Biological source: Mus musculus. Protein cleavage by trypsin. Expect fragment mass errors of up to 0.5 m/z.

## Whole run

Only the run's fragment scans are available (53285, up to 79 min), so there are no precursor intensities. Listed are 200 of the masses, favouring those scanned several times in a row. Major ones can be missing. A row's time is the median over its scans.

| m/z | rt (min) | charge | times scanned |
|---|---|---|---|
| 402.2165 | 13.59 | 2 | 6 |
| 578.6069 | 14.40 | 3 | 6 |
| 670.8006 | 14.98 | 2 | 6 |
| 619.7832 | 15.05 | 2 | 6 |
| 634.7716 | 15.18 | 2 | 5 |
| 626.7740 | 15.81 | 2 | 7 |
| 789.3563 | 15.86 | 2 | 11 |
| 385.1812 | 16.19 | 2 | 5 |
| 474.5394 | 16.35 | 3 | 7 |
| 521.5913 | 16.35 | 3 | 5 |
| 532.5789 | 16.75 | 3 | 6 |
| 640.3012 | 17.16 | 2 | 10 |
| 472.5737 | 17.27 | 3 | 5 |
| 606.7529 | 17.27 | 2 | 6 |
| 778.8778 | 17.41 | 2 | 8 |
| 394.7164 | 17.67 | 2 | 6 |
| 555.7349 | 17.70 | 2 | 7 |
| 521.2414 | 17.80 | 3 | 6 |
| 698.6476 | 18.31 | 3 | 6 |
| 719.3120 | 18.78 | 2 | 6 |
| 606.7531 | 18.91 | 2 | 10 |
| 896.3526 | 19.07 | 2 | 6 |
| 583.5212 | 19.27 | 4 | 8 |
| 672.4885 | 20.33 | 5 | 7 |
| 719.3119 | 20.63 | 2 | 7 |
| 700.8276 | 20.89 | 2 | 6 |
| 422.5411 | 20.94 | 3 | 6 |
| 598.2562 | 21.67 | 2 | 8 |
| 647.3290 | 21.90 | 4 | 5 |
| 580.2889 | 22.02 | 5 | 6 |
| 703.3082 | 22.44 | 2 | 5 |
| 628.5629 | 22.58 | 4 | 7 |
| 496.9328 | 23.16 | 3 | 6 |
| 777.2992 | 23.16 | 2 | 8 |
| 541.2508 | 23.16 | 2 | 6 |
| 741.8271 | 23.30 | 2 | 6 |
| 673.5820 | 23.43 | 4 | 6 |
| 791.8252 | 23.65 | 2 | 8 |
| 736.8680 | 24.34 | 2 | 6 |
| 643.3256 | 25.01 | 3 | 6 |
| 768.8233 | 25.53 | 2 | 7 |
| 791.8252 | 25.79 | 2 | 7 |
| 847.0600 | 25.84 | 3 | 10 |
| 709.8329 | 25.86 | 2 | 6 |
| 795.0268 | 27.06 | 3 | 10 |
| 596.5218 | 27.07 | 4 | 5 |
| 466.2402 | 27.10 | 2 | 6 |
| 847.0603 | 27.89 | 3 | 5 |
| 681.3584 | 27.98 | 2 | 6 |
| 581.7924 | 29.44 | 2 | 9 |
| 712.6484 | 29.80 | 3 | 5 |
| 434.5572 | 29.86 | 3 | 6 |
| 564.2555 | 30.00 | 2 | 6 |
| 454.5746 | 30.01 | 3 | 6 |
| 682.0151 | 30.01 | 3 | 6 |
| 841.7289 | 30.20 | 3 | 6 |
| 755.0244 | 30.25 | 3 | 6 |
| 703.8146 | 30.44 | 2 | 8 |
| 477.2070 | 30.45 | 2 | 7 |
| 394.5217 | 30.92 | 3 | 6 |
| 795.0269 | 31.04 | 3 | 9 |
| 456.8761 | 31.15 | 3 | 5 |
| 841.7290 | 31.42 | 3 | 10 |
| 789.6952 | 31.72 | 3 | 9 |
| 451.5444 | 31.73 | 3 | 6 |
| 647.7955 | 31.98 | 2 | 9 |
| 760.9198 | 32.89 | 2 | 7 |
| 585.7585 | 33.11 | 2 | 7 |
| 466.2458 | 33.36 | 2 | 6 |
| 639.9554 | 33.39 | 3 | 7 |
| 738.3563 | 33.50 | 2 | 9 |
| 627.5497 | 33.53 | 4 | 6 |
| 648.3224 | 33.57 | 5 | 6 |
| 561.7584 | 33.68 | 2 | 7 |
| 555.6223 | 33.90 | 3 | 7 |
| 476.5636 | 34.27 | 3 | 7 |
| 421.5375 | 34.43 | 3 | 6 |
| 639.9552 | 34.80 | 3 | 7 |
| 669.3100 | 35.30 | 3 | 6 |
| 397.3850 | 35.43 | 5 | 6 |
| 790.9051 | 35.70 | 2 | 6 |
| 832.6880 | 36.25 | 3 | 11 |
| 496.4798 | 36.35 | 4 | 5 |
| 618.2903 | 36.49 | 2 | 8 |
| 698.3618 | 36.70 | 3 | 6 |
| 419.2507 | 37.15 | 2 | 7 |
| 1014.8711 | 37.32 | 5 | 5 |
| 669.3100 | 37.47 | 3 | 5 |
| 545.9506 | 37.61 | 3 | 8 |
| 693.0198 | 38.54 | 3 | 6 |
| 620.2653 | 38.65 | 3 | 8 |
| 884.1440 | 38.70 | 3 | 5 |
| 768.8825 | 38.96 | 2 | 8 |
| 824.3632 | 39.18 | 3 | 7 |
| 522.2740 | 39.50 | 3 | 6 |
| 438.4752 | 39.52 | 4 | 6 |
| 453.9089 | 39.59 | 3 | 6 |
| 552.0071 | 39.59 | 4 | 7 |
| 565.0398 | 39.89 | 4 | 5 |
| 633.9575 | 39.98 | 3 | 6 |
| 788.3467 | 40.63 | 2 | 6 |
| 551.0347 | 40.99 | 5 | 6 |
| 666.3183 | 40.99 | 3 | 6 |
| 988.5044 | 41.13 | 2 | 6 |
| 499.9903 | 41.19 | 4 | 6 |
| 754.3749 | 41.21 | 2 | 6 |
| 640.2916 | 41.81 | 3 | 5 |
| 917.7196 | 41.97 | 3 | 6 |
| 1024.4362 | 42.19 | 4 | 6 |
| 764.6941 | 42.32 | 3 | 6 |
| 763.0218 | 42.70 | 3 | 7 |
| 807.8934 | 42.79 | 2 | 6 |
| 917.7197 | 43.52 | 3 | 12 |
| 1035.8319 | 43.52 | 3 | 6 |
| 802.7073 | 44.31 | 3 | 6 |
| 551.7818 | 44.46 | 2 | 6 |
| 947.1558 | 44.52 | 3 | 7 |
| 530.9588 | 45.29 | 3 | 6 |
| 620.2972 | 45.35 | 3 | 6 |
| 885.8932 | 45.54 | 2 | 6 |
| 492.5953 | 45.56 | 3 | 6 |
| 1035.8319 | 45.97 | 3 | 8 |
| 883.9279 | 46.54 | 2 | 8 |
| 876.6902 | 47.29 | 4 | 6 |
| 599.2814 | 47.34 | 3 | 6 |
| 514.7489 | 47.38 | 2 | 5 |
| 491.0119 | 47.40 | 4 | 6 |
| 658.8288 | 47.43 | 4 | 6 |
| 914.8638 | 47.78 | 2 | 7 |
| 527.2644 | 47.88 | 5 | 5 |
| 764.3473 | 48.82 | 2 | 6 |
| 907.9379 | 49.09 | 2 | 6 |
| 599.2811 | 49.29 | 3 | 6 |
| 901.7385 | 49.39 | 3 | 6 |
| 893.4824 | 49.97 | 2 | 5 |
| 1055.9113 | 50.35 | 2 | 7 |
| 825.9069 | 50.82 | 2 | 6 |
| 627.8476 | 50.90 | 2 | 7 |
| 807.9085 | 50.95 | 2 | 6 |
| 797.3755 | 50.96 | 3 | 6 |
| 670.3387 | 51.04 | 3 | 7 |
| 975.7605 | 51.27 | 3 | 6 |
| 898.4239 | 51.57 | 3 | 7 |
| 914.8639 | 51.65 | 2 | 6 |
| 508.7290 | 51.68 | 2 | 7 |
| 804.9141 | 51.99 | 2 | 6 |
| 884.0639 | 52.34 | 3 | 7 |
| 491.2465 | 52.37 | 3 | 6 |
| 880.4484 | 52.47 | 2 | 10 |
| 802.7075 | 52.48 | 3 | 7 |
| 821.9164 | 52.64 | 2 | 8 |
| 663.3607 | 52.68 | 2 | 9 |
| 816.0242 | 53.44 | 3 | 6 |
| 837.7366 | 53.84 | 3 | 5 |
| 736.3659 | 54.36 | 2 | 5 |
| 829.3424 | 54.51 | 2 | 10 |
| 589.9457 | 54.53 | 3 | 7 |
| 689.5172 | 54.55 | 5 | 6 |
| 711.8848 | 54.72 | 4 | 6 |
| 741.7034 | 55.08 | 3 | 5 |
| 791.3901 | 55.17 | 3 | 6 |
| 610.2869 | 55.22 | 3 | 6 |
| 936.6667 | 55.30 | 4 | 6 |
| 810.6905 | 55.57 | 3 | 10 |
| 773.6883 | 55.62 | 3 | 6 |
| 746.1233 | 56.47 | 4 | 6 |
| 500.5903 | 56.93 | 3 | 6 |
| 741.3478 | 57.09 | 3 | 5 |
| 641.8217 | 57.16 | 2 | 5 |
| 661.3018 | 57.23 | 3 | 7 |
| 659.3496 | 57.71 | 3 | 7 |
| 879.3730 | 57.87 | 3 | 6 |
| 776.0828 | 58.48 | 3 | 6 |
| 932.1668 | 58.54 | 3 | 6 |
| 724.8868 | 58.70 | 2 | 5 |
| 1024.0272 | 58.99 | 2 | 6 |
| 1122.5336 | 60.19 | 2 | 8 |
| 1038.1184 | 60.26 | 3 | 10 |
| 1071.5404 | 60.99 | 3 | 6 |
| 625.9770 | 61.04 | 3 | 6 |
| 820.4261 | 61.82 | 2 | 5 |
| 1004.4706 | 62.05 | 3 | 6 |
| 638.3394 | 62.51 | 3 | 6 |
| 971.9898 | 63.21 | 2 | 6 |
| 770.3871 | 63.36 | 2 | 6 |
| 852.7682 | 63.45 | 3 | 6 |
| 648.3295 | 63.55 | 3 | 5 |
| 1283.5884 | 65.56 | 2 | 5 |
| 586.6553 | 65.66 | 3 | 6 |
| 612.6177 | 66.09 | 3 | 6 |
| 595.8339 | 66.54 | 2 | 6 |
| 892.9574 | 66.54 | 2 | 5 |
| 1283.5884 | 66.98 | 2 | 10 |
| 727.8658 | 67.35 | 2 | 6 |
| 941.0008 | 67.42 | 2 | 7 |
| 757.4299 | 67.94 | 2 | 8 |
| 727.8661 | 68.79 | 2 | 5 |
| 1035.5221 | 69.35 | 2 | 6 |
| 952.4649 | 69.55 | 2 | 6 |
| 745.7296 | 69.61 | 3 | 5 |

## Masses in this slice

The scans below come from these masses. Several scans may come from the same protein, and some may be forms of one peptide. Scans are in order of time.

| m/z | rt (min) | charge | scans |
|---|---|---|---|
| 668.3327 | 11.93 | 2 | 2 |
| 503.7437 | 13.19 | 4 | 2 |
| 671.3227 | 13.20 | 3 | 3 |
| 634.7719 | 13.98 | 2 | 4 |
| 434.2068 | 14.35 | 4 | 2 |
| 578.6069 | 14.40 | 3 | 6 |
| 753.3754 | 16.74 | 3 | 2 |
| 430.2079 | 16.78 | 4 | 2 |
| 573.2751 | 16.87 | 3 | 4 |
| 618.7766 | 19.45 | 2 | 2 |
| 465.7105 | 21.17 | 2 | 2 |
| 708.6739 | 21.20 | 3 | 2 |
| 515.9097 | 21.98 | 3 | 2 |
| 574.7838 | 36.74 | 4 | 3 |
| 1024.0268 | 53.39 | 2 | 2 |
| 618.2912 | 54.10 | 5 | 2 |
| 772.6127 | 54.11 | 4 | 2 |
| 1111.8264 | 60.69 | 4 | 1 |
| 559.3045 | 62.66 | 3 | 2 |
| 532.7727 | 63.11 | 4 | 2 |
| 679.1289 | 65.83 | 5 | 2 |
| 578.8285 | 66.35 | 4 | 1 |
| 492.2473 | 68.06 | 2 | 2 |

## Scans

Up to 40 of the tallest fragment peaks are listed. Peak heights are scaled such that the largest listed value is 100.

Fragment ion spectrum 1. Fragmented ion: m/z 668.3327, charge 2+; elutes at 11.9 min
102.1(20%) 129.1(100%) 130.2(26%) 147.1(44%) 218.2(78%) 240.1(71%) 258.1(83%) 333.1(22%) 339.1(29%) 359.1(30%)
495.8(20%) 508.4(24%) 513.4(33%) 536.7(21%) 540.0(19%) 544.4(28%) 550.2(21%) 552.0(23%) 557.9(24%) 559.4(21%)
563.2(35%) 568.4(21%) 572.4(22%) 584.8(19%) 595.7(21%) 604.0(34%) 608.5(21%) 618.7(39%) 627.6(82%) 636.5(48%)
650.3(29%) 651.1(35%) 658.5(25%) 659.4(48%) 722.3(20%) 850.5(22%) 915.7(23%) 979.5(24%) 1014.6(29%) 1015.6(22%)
Interpretation: EQVEKNM(+15.99)KDAK (confident, 99%)
Protein: Splicing factor, proline- and glutamine-rich (Sfpq, Q8VIJ6)
Peak annotations:
| m/z | ion |
|---|---|
| 147.1 | y1 |
| 218.2 | y2 |
| 333.1 | y3 |
| 608.5 | y5 |
| 722.3 | y6 |
| 850.5 | y7 |
| 979.5 | y8 |
| 540.0 | y9++ |
| 604.0 | y10++ |
| 258.1 | b2 |
| 129.1 | y1-H2O |
| 240.1 | b2-H2O |
| 339.1 | b3-H2O |
| 102.1 | a1 |
| 659.4 | precursor-H2O++ |

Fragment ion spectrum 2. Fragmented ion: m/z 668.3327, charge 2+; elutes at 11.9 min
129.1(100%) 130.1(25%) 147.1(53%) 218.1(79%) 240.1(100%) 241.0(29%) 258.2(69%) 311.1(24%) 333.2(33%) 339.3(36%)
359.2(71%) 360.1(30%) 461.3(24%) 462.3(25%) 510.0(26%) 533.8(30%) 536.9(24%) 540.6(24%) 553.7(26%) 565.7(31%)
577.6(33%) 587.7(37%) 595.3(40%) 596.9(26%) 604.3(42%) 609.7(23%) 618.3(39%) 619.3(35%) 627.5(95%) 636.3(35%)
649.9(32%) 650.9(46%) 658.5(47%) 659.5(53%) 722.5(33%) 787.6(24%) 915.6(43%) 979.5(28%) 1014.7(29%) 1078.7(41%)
Same precursor as scan 1 and at about the same time. Recurring here: scan 1's b2, y1, y2, y3, y6, y8 and y10++.
Interpretation: EQVEKNM(+15.99)KDAK (confident, 99%)
Protein: Splicing factor, proline- and glutamine-rich (Sfpq, Q8VIJ6)
Peak annotations:
| m/z | ion |
|---|---|
| 147.1 | y1 |
| 218.1 | y2 |
| 333.2 | y3 |
| 461.3 | y4 |
| 722.5 | y6 |
| 979.5 | y8 |
| 1078.7 | y9 |
| 604.3 | y10++ |
| 258.2 | b2 |
| 129.1 | y1-H2O |
| 240.1 | b2-H2O |
| 339.3 | b3-H2O |
| 659.5 | precursor-H2O++ |

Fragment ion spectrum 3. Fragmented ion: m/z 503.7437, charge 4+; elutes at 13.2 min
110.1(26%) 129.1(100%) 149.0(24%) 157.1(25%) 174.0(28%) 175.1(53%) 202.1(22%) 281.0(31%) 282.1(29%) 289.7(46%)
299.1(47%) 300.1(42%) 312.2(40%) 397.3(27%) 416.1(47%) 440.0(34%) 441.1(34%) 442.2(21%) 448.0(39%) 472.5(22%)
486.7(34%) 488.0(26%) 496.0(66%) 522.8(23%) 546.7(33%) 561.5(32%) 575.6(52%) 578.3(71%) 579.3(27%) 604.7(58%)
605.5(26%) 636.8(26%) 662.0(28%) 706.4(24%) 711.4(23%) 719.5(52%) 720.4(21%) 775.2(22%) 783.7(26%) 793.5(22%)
Interpretation: NSSSAKDNSINTSKHEHR (confident, 99%)
Protein: Versican core protein (Vcan, Q62059)
Peak annotations:
| m/z | ion |
|---|---|
| 175.1 | y1 |
| 312.2 | y2 |
| 441.1 | y3 |
| 578.3 | y4 |
| 289.7 | y4++ |
| 706.4 | y5 |
| 793.5 | y6 |
| 397.3 | y6++ |
| 448.0 | y7++ |
| 561.5 | y9++ |
| 662.0 | y11++ |
| 719.5 | y12++ |
| 783.7 | y13++ |
| 522.8 | y13+++ |
| 546.7 | y14+++ |
| 202.1 | b2 |
| 174.0 | a2 |
| 157.1 | y1-H2O or y2++ |
| 575.6 | y15+++ or b6 |
| 604.7 | y10++ or y16+++ |
| 110.1 | H immonium |
| 579.3 | y4 isotope |

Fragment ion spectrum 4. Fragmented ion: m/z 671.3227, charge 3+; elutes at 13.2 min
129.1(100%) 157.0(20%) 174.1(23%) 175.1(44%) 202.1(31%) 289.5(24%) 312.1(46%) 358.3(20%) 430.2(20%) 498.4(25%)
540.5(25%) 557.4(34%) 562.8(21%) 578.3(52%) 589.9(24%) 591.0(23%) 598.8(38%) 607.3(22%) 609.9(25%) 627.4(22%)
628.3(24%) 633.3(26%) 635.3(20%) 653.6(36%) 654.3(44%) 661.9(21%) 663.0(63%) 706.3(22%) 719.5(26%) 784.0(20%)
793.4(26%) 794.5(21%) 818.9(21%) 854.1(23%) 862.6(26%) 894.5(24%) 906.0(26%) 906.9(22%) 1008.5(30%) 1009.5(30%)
The same neutral mass as scan 3, in a different charge state and at about the same time. Recurring here: that scan's b2, y1, y2, y4, y5, y6, y11++ and y12++.
Interpretation: NSSSAKDNSINTSKHEHR (confident, 99%)
Protein: Versican core protein (Vcan, Q62059)
Peak annotations:
| m/z | ion |
|---|---|
| 175.1 | y1 |
| 312.1 | y2 |
| 578.3 | y4 |
| 706.3 | y5 |
| 793.4 | y6 |
| 894.5 | y7 |
| 1008.5 | y8 |
| 661.9 | y11++ |
| 719.5 | y12++ |
| 818.9 | y14++ |
| 862.6 | y15++ |
| 906.0 | y16++ |
| 633.3 | y17+++ |
| 202.1 | b2 |
| 430.2 | b5-NH3 |
| 174.1 | a2 |

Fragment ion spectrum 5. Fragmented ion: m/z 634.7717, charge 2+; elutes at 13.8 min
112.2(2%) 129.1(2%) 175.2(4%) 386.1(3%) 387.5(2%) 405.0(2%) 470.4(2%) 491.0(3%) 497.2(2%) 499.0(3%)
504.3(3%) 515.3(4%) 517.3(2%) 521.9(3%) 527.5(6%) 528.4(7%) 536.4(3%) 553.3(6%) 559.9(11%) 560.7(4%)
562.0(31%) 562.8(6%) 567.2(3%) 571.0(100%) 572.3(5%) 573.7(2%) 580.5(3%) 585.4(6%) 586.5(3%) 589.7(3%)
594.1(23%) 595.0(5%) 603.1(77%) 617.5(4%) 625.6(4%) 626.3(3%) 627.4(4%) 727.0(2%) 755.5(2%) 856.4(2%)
Interpretation: QREM(+15.99)EEQM(+15.99)R (likely, 75%)
Protein: Splicing factor, proline- and glutamine-rich (Sfpq, Q8VIJ6), if the peptide is right
Peak annotations:
| m/z | ion |
|---|---|
| 175.2 | y1 |
| 571.0 | y8++ |
| 386.1 | a3 |
| 562.0 | y8-H2O++ or y4-NH3 |

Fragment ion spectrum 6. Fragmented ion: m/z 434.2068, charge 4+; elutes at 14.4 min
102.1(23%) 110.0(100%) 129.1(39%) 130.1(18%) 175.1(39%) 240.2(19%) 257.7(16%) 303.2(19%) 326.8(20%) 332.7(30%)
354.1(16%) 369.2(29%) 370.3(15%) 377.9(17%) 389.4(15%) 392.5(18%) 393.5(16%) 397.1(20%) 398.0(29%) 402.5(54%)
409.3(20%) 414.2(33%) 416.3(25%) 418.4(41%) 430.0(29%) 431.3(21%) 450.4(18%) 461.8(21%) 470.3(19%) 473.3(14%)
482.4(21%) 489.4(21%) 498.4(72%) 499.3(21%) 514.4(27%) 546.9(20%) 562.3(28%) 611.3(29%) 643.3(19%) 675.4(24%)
Interpretation: RM(+15.99)EELHSQEM(+15.99)QKR (confident, 99%)
Protein: Splicing factor, proline- and glutamine-rich (Sfpq, Q8VIJ6)
Peak annotations:
| m/z | ion |
|---|---|
| 175.1 | y1 |
| 303.2 | y2 |
| 431.3 | y3 |
| 418.4 | y6++ |
| 461.8 | y7++ |
| 562.3 | b4 |
| 675.4 | b5 |
| 450.4 | b7++ |
| 514.4 | b8++ |
| 414.2 | y3-NH3 |
| 129.1 | a1 |
| 354.1 | y8+++ or y5++ |
| 430.0 | precursor-H2O++++ |
| 110.0 | H immonium |

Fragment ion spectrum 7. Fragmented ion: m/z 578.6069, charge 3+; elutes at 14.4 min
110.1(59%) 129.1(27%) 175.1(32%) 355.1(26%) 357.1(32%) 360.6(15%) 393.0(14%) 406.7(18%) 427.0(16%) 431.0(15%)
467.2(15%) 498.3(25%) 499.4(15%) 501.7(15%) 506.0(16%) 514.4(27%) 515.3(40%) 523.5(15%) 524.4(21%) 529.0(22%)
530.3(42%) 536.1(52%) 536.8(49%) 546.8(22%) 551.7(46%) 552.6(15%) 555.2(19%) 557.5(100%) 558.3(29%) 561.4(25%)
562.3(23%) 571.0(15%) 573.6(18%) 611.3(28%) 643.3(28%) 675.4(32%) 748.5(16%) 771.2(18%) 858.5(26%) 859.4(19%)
Same neutral mass as scan 6, in a different charge state and at about the same time. Recurring here: that scan's b5, b8++ and y1.
Interpretation: RM(+15.99)EELHSQEM(+15.99)QKR (confident, 98%)
Protein: Splicing factor, proline- and glutamine-rich (Sfpq, Q8VIJ6)
Peak annotations:
| m/z | ion |
|---|---|
| 175.1 | y1 |
| 530.3 | y8++ |
| 675.4 | b5 |
| 406.7 | b6++ |
| 514.4 | b8++ |
| 129.1 | a1 |
| 110.1 | H immonium |

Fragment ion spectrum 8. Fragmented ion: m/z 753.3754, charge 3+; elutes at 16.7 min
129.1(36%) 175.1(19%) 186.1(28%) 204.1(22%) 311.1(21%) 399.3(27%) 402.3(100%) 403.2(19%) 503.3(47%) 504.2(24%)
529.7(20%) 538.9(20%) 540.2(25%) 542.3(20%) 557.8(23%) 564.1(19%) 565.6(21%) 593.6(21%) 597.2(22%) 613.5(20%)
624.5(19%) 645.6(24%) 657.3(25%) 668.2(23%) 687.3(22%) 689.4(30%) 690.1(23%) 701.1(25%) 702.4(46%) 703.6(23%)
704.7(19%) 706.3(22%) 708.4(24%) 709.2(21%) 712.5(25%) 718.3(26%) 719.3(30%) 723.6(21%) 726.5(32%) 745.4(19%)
Interpretation: QKAAQQAASSSGQGQQAQTPTGK (probable, 90%)
Protein: Casein kinase I isoform alpha (Csnk1a1, Q8BK63)
Peak annotations:
| m/z | ion |
|---|---|
| 204.1 | y2 |
| 402.3 | y4 |
| 503.3 | y5 |
| 702.4 | y7 |
| 399.3 | b4 |
| 726.5 | b7 |
| 708.4 | b7-H2O |
| 613.5 | b13-H2O++ |
| 129.1 | y1-H2O or b2++ |
| 403.2 | y4 isotope |
| 703.6 | y7 isotope |

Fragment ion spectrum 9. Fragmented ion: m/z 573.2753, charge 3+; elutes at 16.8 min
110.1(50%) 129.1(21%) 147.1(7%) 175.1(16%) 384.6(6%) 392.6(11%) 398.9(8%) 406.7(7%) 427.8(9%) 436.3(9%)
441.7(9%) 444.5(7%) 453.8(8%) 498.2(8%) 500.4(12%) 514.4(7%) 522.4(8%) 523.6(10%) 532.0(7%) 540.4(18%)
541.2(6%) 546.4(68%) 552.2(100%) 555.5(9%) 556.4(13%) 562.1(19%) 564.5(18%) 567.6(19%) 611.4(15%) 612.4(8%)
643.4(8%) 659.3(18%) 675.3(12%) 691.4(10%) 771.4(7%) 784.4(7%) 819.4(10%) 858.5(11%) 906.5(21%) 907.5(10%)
Relative to scan 6, this peptide measures about 15.99 Da lighter. Shared peaks include scan 6's b4, b5, b8++ and y1. Moved by the same mass, divided by the ion's charge: scan 6's y7++ to 453.8.
Interpretation: RM(+15.99)EELHSQEMQKR (confident, 99%)
Protein: Splicing factor, proline- and glutamine-rich (Sfpq, Q8VIJ6)
Peak annotations:
| m/z | ion |
|---|---|
| 175.1 | y1 |
| 691.4 | y5 |
| 819.4 | y6 |
| 906.5 | y7 |
| 453.8 | y7++ |
| 522.4 | y8++ |
| 643.4 | y10++ |
| 562.1 | b4 |
| 675.3 | b5 |
| 406.7 | b6++ |
| 514.4 | b8++ |
| 129.1 | a1 |
| 784.4 | a6 |
| 567.6 | precursor-H2O+++ |
| 110.1 | H immonium |
| 907.5 | y7 isotope |

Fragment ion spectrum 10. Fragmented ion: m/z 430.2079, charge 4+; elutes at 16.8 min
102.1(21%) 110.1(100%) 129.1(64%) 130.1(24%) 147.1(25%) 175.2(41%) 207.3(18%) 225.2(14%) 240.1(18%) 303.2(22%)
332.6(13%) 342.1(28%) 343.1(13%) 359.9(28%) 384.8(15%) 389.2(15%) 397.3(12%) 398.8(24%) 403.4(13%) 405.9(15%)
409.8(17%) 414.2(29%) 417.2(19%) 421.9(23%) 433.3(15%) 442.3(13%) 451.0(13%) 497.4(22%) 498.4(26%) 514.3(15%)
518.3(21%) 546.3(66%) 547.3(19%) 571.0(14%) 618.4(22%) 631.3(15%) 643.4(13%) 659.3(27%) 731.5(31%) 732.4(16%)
Against scan 6, the neutral mass is about 16.00 Da lighter. Recurring here: that scan's y1 and y2. Moved by the same mass, divided by the ion's charge: that scan's b4 to 546.3, b5 to 659.3, b7++ to 442.3.
Interpretation: RMEELHSQEM(+15.99)QKR (confident, 99%)
Protein: Splicing factor, proline- and glutamine-rich (Sfpq, Q8VIJ6)
Peak annotations:
| m/z | ion |
|---|---|
| 175.2 | y1 |
| 303.2 | y2 |
| 417.2 | b3 |
| 546.3 | b4 |
| 659.3 | b5 |
| 398.8 | b6++ |
| 442.3 | b7++ |
| 571.0 | b9++ |
| 414.2 | y3-NH3 |
| 433.3 | b7-H2O++ |
| 497.4 | b8-H2O++ |
| 129.1 | a1 |
| 389.2 | a3 |
| 518.3 | a4 |
| 110.1 | H immonium |
| 547.3 | b4 isotope |

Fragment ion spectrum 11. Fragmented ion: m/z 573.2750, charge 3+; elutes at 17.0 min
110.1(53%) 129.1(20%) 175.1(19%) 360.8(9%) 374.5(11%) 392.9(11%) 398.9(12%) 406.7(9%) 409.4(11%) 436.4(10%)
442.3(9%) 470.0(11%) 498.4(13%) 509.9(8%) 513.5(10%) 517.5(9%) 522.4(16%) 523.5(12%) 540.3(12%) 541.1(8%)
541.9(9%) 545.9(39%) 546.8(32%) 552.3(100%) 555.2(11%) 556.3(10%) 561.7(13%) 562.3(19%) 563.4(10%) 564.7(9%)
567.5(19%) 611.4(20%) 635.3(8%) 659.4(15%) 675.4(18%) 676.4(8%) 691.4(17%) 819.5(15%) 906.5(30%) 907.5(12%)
Same precursor as scan 9 and at about the same time. Shared peaks include that scan's b5, b6++, y1, y5, y6, y7 and y8++.
Interpretation: RM(+15.99)EELHSQEMQKR (confident, 99%)
Protein: Splicing factor, proline- and glutamine-rich (Sfpq, Q8VIJ6)
Peak annotations:
| m/z | ion |
|---|---|
| 175.1 | y1 |
| 691.4 | y5 |
| 819.5 | y6 |
| 906.5 | y7 |
| 522.4 | y8++ |
| 675.4 | b5 |
| 406.7 | b6++ |
| 129.1 | a1 |
| 562.3 | y4 or b4 |
| 567.5 | precursor-H2O+++ |
| 110.1 | H immonium |
| 676.4 | b5 isotope |
| 907.5 | y7 isotope |

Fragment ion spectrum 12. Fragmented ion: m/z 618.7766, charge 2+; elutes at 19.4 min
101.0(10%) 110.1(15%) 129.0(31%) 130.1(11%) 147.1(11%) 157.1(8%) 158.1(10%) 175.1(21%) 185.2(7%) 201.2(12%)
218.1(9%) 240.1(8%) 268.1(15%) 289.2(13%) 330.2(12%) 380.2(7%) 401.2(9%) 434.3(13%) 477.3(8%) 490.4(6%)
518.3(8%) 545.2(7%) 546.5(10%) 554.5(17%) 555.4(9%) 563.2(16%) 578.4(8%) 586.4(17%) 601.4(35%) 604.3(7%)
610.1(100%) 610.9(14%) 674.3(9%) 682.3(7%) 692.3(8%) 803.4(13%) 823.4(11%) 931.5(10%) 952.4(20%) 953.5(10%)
Interpretation: QREMEEQMR (confident, 99%)
Protein: Splicing factor, proline- and glutamine-rich (Sfpq, Q8VIJ6)
Peak annotations:
| m/z | ion |
|---|---|
| 175.1 | y1 |
| 434.3 | y3 |
| 563.2 | y4 |
| 692.3 | y5 |
| 823.4 | y6 |
| 952.4 | y7 |
| 674.3 | b5 |
| 803.4 | b6 |
| 931.5 | b7 |
| 157.1 | y1-H2O |
| 158.1 | y1-NH3 |
| 289.2 | y2-NH3 |
| 268.1 | b2-NH3 |
| 101.0 | a1 |
| 610.1 | precursor-H2O++ |
| 953.5 | y7 isotope |

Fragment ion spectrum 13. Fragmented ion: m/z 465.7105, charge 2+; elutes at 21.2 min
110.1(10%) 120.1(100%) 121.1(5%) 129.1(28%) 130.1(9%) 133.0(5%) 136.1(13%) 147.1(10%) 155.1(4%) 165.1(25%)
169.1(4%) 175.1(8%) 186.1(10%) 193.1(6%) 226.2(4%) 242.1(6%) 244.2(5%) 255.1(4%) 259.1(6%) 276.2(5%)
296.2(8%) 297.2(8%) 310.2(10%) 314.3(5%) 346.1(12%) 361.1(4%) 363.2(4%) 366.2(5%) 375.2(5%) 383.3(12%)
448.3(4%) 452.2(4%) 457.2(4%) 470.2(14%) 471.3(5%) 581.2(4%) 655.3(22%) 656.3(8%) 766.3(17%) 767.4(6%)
Interpretation: FQGQC(+57.02)YK (likely, 65%)
Protein: Versican core protein (Vcan, Q62059), if the peptide is right
Peak annotations:
| m/z | ion |
|---|---|
| 147.1 | y1 |
| 310.2 | y2 |
| 470.2 | y3 |
| 655.3 | y5 |
| 276.2 | b2 |
| 129.1 | y1-H2O |
| 452.2 | y3-H2O |
| 581.2 | y4-NH3 |
| 259.1 | b2-NH3 |
| 766.3 | b6-H2O or y6-NH3 |
| 136.1 | Y immonium |
| 471.3 | y3 isotope |
| 656.3 | y5 isotope |

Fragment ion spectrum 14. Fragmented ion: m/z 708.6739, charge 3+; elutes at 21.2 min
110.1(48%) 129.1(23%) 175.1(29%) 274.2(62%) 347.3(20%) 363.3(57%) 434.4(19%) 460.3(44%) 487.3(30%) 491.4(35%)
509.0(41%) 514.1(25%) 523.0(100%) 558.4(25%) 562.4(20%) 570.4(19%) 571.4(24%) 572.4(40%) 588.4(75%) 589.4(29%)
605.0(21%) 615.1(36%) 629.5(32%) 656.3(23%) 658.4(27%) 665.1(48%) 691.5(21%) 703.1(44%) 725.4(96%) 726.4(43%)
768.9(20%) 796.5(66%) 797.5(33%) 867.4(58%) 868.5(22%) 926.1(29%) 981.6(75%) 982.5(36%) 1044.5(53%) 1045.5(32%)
Interpretation: KREEDEEGAVNAAHQGEVR (confident, 99%)
Protein: a variant or close relative of Versican core protein (Vcan, Q62059)
Peak annotations:
| m/z | ion |
|---|---|
| 175.1 | y1 |
| 274.2 | y2 |
| 460.3 | y4 |
| 588.4 | y5 |
| 725.4 | y6 |
| 363.3 | y6++ |
| 796.5 | y7 |
| 867.4 | y8 |
| 434.4 | y8++ |
| 981.6 | y9 |
| 491.4 | y9++ |
| 605.0 | y12++ |
| 658.4 | b5 |
| 487.3 | b8++ |
| 1044.5 | b9 |
| 523.0 | b9++ |
| 572.4 | b10++ |
| 629.5 | b11++ |
| 665.1 | b12++ |
| 768.9 | b14++ |
| 926.1 | b17++ |
| 570.4 | y5-H2O |
| 514.1 | b9-H2O++ |
| 691.5 | b13-H2O++ |
| 571.4 | y5-NH3 or y16+++ |
| 703.1 | precursor-H2O+++ |
| 110.1 | H immonium |
| 589.4 | y5 isotope |
| 726.4 | y6 isotope |
| 797.5 | y7 isotope |
| 868.5 | y8 isotope |
| 982.5 | y9 isotope |
| 1045.5 | b9 isotope |

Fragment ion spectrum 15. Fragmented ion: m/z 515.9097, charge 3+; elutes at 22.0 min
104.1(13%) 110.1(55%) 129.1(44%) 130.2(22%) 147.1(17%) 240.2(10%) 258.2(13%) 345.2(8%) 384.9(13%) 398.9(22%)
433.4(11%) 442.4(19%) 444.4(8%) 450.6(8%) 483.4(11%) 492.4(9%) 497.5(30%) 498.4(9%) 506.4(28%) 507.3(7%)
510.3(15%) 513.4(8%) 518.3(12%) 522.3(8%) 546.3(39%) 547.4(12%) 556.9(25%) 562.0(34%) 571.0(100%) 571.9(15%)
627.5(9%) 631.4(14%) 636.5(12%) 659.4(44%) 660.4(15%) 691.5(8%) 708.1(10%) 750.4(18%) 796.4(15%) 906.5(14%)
Against scan 10, this peptide measures about 172.10 Da lighter. The peaks in common include that scan's b4, b5, b6++, b7++ and b9++.
Interpretation: RMEELHSQEMQK (confident, 99%)
Protein: Splicing factor, proline- and glutamine-rich (Sfpq, Q8VIJ6)
Peak annotations:
| m/z | ion |
|---|---|
| 147.1 | y1 |
| 750.4 | y6 |
| 444.4 | y7++ |
| 546.3 | b4 |
| 659.4 | b5 |
| 796.4 | b6 |
| 398.9 | b6++ |
| 442.4 | b7++ |
| 506.4 | b8++ |
| 571.0 | b9++ |
| 636.5 | b10++ |
| 258.2 | y2-NH3 |
| 433.4 | b7-H2O++ |
| 497.5 | b8-H2O++ |
| 562.0 | b9-H2O++ |
| 627.5 | b10-H2O++ |
| 691.5 | b11-H2O++ |
| 631.4 | a5 |
| 129.1 | a1 or y1-H2O |
| 518.3 | y4-NH3 or a4 |
| 510.3 | precursor-H2O+++ |
| 104.1 | M immonium |
| 110.1 | H immonium |
| 547.4 | b4 isotope |
| 660.4 | b5 isotope |

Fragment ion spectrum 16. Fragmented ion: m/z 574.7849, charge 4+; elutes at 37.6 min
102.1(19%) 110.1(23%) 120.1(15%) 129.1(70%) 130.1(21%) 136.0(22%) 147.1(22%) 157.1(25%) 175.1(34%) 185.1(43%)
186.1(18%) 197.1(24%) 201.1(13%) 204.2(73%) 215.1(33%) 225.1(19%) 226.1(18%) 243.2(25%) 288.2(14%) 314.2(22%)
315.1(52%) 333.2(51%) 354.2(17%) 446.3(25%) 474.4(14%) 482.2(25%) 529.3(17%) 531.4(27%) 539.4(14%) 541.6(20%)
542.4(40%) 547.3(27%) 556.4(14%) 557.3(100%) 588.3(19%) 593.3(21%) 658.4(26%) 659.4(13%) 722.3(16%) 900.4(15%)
Interpretation: QMM(+15.99)DVSRTQTAVSIVEEDLK (unlikely, 25%) / EILGTC(+57.02)KM(+15.99)LGQMTDQVADLR isolated at M+1 (unlikely, 25%) / QM(+15.99)MDVSRTQTAVSIVEEDLK (unlikely, 20%)
Protein: Transport and Golgi organization protein 1 homolog (Mia3, Q8BI84), if the peptide is right
Peak annotations for the first candidate:
| m/z | ion |
|---|---|
| 147.1 | y1 |
| 204.2 | b3++ |
| 547.3 | b9++ |
| 129.1 | y1-H2O |
| 243.2 | y2-NH3 or b2-NH3 |
| 593.3 | y11-H2O++ or a5 |

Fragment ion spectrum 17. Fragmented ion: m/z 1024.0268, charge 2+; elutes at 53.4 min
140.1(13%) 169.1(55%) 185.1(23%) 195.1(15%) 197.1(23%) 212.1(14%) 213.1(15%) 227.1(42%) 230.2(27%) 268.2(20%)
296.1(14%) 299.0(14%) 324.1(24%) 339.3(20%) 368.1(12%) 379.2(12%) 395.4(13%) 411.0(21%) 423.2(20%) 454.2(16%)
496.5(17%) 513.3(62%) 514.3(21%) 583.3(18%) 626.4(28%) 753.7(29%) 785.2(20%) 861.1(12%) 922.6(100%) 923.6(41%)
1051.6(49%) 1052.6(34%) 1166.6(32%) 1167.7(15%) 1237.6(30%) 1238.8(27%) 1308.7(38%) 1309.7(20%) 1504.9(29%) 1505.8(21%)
Interpretation: QTSPEPVAADEPAQLPAAVR (probable, 90%)
Protein: DNA repair protein complementing XP-A cells homolog (Xpa, Q64267)
Peak annotations:
| m/z | ion |
|---|---|
| 513.3 | y5 |
| 626.4 | y6 |
| 922.6 | y9 |
| 1051.6 | y10 |
| 1166.6 | y11 |
| 1237.6 | y12 |
| 1308.7 | y13 |
| 1504.9 | y15 |
| 230.2 | b2 |
| 212.1 | b2-H2O |
| 213.1 | b2-NH3 |
| 299.0 | b3-H2O |
| 514.3 | y5 isotope |
| 923.6 | y9 isotope |
| 1052.6 | y10 isotope |
| 1167.7 | y11 isotope |
| 1309.7 | y13 isotope |
| 1505.8 | y15 isotope |

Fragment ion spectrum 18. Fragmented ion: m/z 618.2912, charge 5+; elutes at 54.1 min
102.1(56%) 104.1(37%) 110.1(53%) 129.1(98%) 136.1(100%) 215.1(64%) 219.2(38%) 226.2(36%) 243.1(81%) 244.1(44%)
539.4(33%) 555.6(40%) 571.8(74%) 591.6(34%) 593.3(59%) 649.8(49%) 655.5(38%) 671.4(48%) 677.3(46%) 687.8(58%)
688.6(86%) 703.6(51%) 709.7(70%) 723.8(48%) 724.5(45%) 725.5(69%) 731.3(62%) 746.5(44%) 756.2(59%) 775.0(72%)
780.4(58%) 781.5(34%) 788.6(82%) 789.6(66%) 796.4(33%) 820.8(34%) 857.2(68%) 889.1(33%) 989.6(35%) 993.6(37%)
Interpretation: DKLESEMEDAYHEHQANLLRQDLM(+15.99)R (probable, 90%)
Protein: Splicing factor, proline- and glutamine-rich (Sfpq, Q8VIJ6)
Peak annotations:
| m/z | ion |
|---|---|
| 756.2 | y12++ |
| 820.8 | y13++ |
| 889.1 | y14++ |
| 593.3 | y14+++ |
| 539.4 | b9++ |
| 104.1 | M immonium |
| 110.1 | H immonium |
| 136.1 | Y immonium |

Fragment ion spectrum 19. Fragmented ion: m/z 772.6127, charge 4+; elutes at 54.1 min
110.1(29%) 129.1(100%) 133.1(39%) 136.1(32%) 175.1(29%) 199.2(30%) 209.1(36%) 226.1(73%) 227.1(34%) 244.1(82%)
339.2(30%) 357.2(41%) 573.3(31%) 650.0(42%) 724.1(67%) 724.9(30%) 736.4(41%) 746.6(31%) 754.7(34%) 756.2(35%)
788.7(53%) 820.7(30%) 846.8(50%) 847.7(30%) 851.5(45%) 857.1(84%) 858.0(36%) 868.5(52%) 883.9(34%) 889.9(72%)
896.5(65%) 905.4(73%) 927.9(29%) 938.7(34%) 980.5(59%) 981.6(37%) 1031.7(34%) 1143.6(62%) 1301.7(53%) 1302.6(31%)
Interpretation: DKLESEMEDAYHEHQANLLRQDLM(+15.99)R (possible, 50%) / DKLESEM(+15.99)EDAYHEHQANLLRQDLMR (possible, 40%)
Positional isomers that this scan does not fully resolve.
Protein: Splicing factor, proline- and glutamine-rich (Sfpq, Q8VIJ6)
Peak annotations for the first candidate:
| m/z | ion |
|---|---|
| 175.1 | y1 |
| 756.2 | y12++ |
| 820.7 | y13++ |
| 1301.7 | y21++ |
| 244.1 | b2 |
| 357.2 | b3 |
| 573.3 | b5 |
| 846.8 | b21+++ |
| 226.1 | b2-H2O |
| 339.2 | b3-H2O |
| 110.1 | H immonium |
| 136.1 | Y immonium |

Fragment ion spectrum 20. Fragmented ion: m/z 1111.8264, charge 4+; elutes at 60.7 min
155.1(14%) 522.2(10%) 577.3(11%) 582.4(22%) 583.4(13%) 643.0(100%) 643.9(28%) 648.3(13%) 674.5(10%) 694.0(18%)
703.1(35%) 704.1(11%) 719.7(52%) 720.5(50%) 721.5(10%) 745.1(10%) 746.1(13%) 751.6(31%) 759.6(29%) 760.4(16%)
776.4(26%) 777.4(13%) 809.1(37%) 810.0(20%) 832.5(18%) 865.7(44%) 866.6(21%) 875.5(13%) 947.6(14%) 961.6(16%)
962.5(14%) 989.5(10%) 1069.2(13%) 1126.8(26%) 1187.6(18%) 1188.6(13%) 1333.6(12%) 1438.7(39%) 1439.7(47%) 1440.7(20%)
Interpretation: RLQAIHLEGEKEIVIYQDDLEGDVQIPGPPTNVQASEVSR isolated at M+1 (probable, 90%)
Peak annotations:
| m/z | ion |
|---|---|
| 577.3 | y5 |
| 648.3 | y6 |
| 776.4 | y7 |
| 875.5 | y8 |
| 989.5 | y9 |
| 1187.6 | y11 |
| 643.0 | y12++ |
| 1438.7 | y14 |
| 582.4 | b5 |
| 832.5 | b7 |
| 961.6 | b8 |
| 703.1 | b12++ |
| 759.6 | b13++ |
| 809.1 | b14++ |
| 865.7 | b15++ |
| 1333.6 | b23++ |
| 777.4 | y7 isotope |
| 1188.6 | y11 isotope |

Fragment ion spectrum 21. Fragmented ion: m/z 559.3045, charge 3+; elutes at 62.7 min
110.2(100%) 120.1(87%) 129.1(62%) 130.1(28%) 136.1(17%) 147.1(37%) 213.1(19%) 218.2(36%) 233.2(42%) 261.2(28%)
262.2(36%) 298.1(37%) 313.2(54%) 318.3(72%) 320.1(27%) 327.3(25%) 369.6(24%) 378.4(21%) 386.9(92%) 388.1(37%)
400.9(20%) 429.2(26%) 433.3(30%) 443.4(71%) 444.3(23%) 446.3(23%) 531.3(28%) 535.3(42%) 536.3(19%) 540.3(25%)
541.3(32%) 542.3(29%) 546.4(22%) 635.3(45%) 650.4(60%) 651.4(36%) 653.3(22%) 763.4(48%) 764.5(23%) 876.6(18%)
Interpretation: HC(+57.02)NKLFLIDFGLAK (confident, 99%)
Protein: Casein kinase I isoform alpha (Csnk1a1, Q8BK63)
Peak annotations:
| m/z | ion |
|---|---|
| 147.1 | y1 |
| 218.2 | y2 |
| 535.3 | y5 |
| 650.4 | y6 |
| 763.4 | y7 |
| 876.6 | y8 |
| 298.1 | b2 |
| 540.3 | b4 |
| 653.3 | b5 |
| 327.3 | b5++ |
| 400.9 | b6++ |
| 129.1 | y1-H2O |
| 313.2 | y3-H2O |
| 635.3 | b5-H2O |
| 110.2 | H immonium |
| 120.1 | F immonium |
| 536.3 | y5 isotope |
| 764.5 | y7 isotope |

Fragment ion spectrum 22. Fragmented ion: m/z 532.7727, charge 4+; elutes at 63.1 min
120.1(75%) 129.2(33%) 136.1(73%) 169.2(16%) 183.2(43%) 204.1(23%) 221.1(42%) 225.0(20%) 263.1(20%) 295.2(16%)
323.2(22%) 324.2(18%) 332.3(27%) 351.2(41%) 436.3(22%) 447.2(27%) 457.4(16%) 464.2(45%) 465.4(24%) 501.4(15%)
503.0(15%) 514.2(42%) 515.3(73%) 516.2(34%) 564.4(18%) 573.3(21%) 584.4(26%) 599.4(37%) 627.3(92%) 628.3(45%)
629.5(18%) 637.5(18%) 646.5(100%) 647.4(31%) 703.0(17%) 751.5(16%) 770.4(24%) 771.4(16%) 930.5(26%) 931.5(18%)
Interpretation: LPGPVYPIFDVC(+57.02)WHDKGK (confident, 99%)
Protein: Tripartite motif-containing protein 72 (Trim72, Q1XH17)
Peak annotations:
| m/z | ion |
|---|---|
| 204.1 | y2 |
| 332.3 | y3 |
| 447.2 | y4 |
| 584.4 | y5 |
| 770.4 | y6 |
| 930.5 | y7 |
| 515.3 | y8++ |
| 646.5 | y10++ |
| 703.0 | y11++ |
| 751.5 | y12++ |
| 501.4 | y12+++ |
| 464.2 | b5 |
| 627.3 | b6 |
| 129.2 | y1-H2O |
| 637.5 | y10-H2O++ |
| 183.2 | a2 |
| 436.3 | a5 |
| 599.4 | a6 or b11++ |
| 120.1 | F immonium |
| 136.1 | Y immonium |
| 628.3 | b6 isotope |
| 931.5 | y7 isotope |

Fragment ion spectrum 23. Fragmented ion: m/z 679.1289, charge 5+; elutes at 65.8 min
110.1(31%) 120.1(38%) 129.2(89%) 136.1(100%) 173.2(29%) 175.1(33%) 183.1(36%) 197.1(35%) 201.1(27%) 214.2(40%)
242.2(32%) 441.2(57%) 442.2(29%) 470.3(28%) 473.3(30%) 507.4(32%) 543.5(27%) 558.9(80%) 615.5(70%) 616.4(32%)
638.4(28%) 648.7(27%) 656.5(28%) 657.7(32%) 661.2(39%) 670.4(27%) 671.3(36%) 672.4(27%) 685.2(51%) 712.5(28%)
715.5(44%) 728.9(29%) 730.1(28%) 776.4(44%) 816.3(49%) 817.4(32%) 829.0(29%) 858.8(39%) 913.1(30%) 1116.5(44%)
Interpretation: QIISTLYAETSHMESLGTSILGDKMEDHER (probable, 90%)
Protein: Versican core protein (Vcan, Q62059)
Peak annotations:
| m/z | ion |
|---|---|
| 175.1 | y1 |
| 441.2 | y3 |
| 685.2 | y5 |
| 816.3 | y6 |
| 1116.5 | y9 |
| 558.9 | y9++ |
| 615.5 | y10++ |
| 715.5 | y12++ |
| 913.1 | y24+++ |
| 242.2 | b2 |
| 543.5 | b5 |
| 656.5 | b6 |
| 638.4 | b6-H2O |
| 214.2 | a2 |
| 110.1 | H immonium |
| 136.1 | Y immonium |
| 817.4 | y6 isotope |

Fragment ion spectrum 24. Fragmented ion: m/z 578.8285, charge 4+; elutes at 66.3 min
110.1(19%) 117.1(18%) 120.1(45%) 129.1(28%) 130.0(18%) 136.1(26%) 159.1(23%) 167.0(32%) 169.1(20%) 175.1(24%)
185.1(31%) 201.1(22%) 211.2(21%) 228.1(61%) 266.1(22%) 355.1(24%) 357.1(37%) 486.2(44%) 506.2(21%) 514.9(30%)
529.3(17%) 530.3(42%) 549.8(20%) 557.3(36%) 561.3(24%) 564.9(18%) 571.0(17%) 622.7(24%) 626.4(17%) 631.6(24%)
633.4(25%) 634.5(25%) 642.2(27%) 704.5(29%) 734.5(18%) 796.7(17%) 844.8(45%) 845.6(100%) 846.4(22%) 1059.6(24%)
Interpretation: VQLPSVPAFKGHSFLAFPTLR (probable, 90%)
Protein: Agrin (Agrn, A2ASQ1)
Peak annotations:
| m/z | ion |
|---|---|
| 175.1 | y1 |
| 486.2 | y4 |
| 633.4 | y5 |
| 704.5 | y6 |
| 844.8 | y15++ |
| 228.1 | b2 |
| 631.6 | b12++ |
| 642.2 | b18+++ |
| 211.2 | b2-NH3 |
| 110.1 | H immonium |
| 120.1 | F immonium |

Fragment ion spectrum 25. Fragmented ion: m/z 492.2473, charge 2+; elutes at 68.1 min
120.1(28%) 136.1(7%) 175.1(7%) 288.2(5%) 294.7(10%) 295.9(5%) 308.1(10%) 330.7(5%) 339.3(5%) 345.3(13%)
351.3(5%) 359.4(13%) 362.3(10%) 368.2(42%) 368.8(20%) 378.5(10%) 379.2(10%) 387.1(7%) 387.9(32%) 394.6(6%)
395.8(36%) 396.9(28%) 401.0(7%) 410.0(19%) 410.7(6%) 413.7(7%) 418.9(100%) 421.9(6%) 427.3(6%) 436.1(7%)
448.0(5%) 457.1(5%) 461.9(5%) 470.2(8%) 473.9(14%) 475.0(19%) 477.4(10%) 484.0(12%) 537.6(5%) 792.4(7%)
Interpretation: none found

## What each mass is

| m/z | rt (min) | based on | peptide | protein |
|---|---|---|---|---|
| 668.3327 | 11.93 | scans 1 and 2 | EQVEKNM(+15.99)KDAK | Sfpq |
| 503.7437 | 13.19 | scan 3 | NSSSAKDNSINTSKHEHR | Vcan |
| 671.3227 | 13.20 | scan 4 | NSSSAKDNSINTSKHEHR | Vcan |
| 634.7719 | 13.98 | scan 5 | QREM(+15.99)EEQM(+15.99)R (uncertain) | Sfpq, if the peptide is right |
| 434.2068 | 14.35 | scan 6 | RM(+15.99)EELHSQEM(+15.99)QKR | Sfpq |
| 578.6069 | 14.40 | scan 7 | RM(+15.99)EELHSQEM(+15.99)QKR | Sfpq |
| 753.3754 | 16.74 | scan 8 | QKAAQQAASSSGQGQQAQTPTGK | Csnk1a1 |
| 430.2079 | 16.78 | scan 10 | RMEELHSQEM(+15.99)QKR | Sfpq |
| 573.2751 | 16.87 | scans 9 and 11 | RM(+15.99)EELHSQEMQKR | Sfpq |
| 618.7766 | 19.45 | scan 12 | QREMEEQMR | Sfpq |
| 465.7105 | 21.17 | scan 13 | FQGQC(+57.02)YK (uncertain) | Vcan, if the peptide is right |
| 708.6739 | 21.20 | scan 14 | KREEDEEGAVNAAHQGEVR | a variant or close relative of Vcan |
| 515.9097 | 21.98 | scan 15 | RMEELHSQEMQK | Sfpq |
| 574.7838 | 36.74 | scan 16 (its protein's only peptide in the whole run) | QMM(+15.99)DVSRTQTAVSIVEEDLK (only a guess) | Mia3, if the peptide is right (rests on one peptide) |
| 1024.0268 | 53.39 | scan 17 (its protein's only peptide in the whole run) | QTSPEPVAADEPAQLPAAVR | Xpa (rests on one peptide) |
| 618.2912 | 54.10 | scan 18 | DKLESEMEDAYHEHQANLLRQDLM(+15.99)R | Sfpq |
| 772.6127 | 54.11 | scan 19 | DKLESEMEDAYHEHQANLLRQDLM(+15.99)R (site uncertain) | Sfpq |
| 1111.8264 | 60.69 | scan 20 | RLQAIHLEGEKEIVIYQDDLEGDVQIPGPPTNVQASEVSR isolated at M+1 | - |
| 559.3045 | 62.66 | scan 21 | HC(+57.02)NKLFLIDFGLAK | Csnk1a1 |
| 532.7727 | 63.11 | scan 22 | LPGPVYPIFDVC(+57.02)WHDKGK | Trim72 |
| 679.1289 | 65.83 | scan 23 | QIISTLYAETSHMESLGTSILGDKMEDHER | Vcan |
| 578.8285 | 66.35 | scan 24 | VQLPSVPAFKGHSFLAFPTLR | Agrn |
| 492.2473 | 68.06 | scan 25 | not assigned | - |

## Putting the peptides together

- Scans 1, 2, 6, 7, 9, 10, 11, 12, 15, 18 and 19: 5 peptides of Splicing factor, proline- and glutamine-rich (Sfpq, Q8VIJ6). These scans cover residues 498-533, 540-552 and 574-582 of its 699 residues. Scan 5 may belong here too.
- Scans 3, 4, 14 and 23: 3 peptides of Versican core protein (Vcan, Q62059) or of its close relatives. Scan 13 may belong here too.
- Scans 8 and 21: 2 peptides of Casein kinase I isoform alpha (Csnk1a1, Q8BK63). These scans cover residues 149-162 and 303-325 of its 337 residues.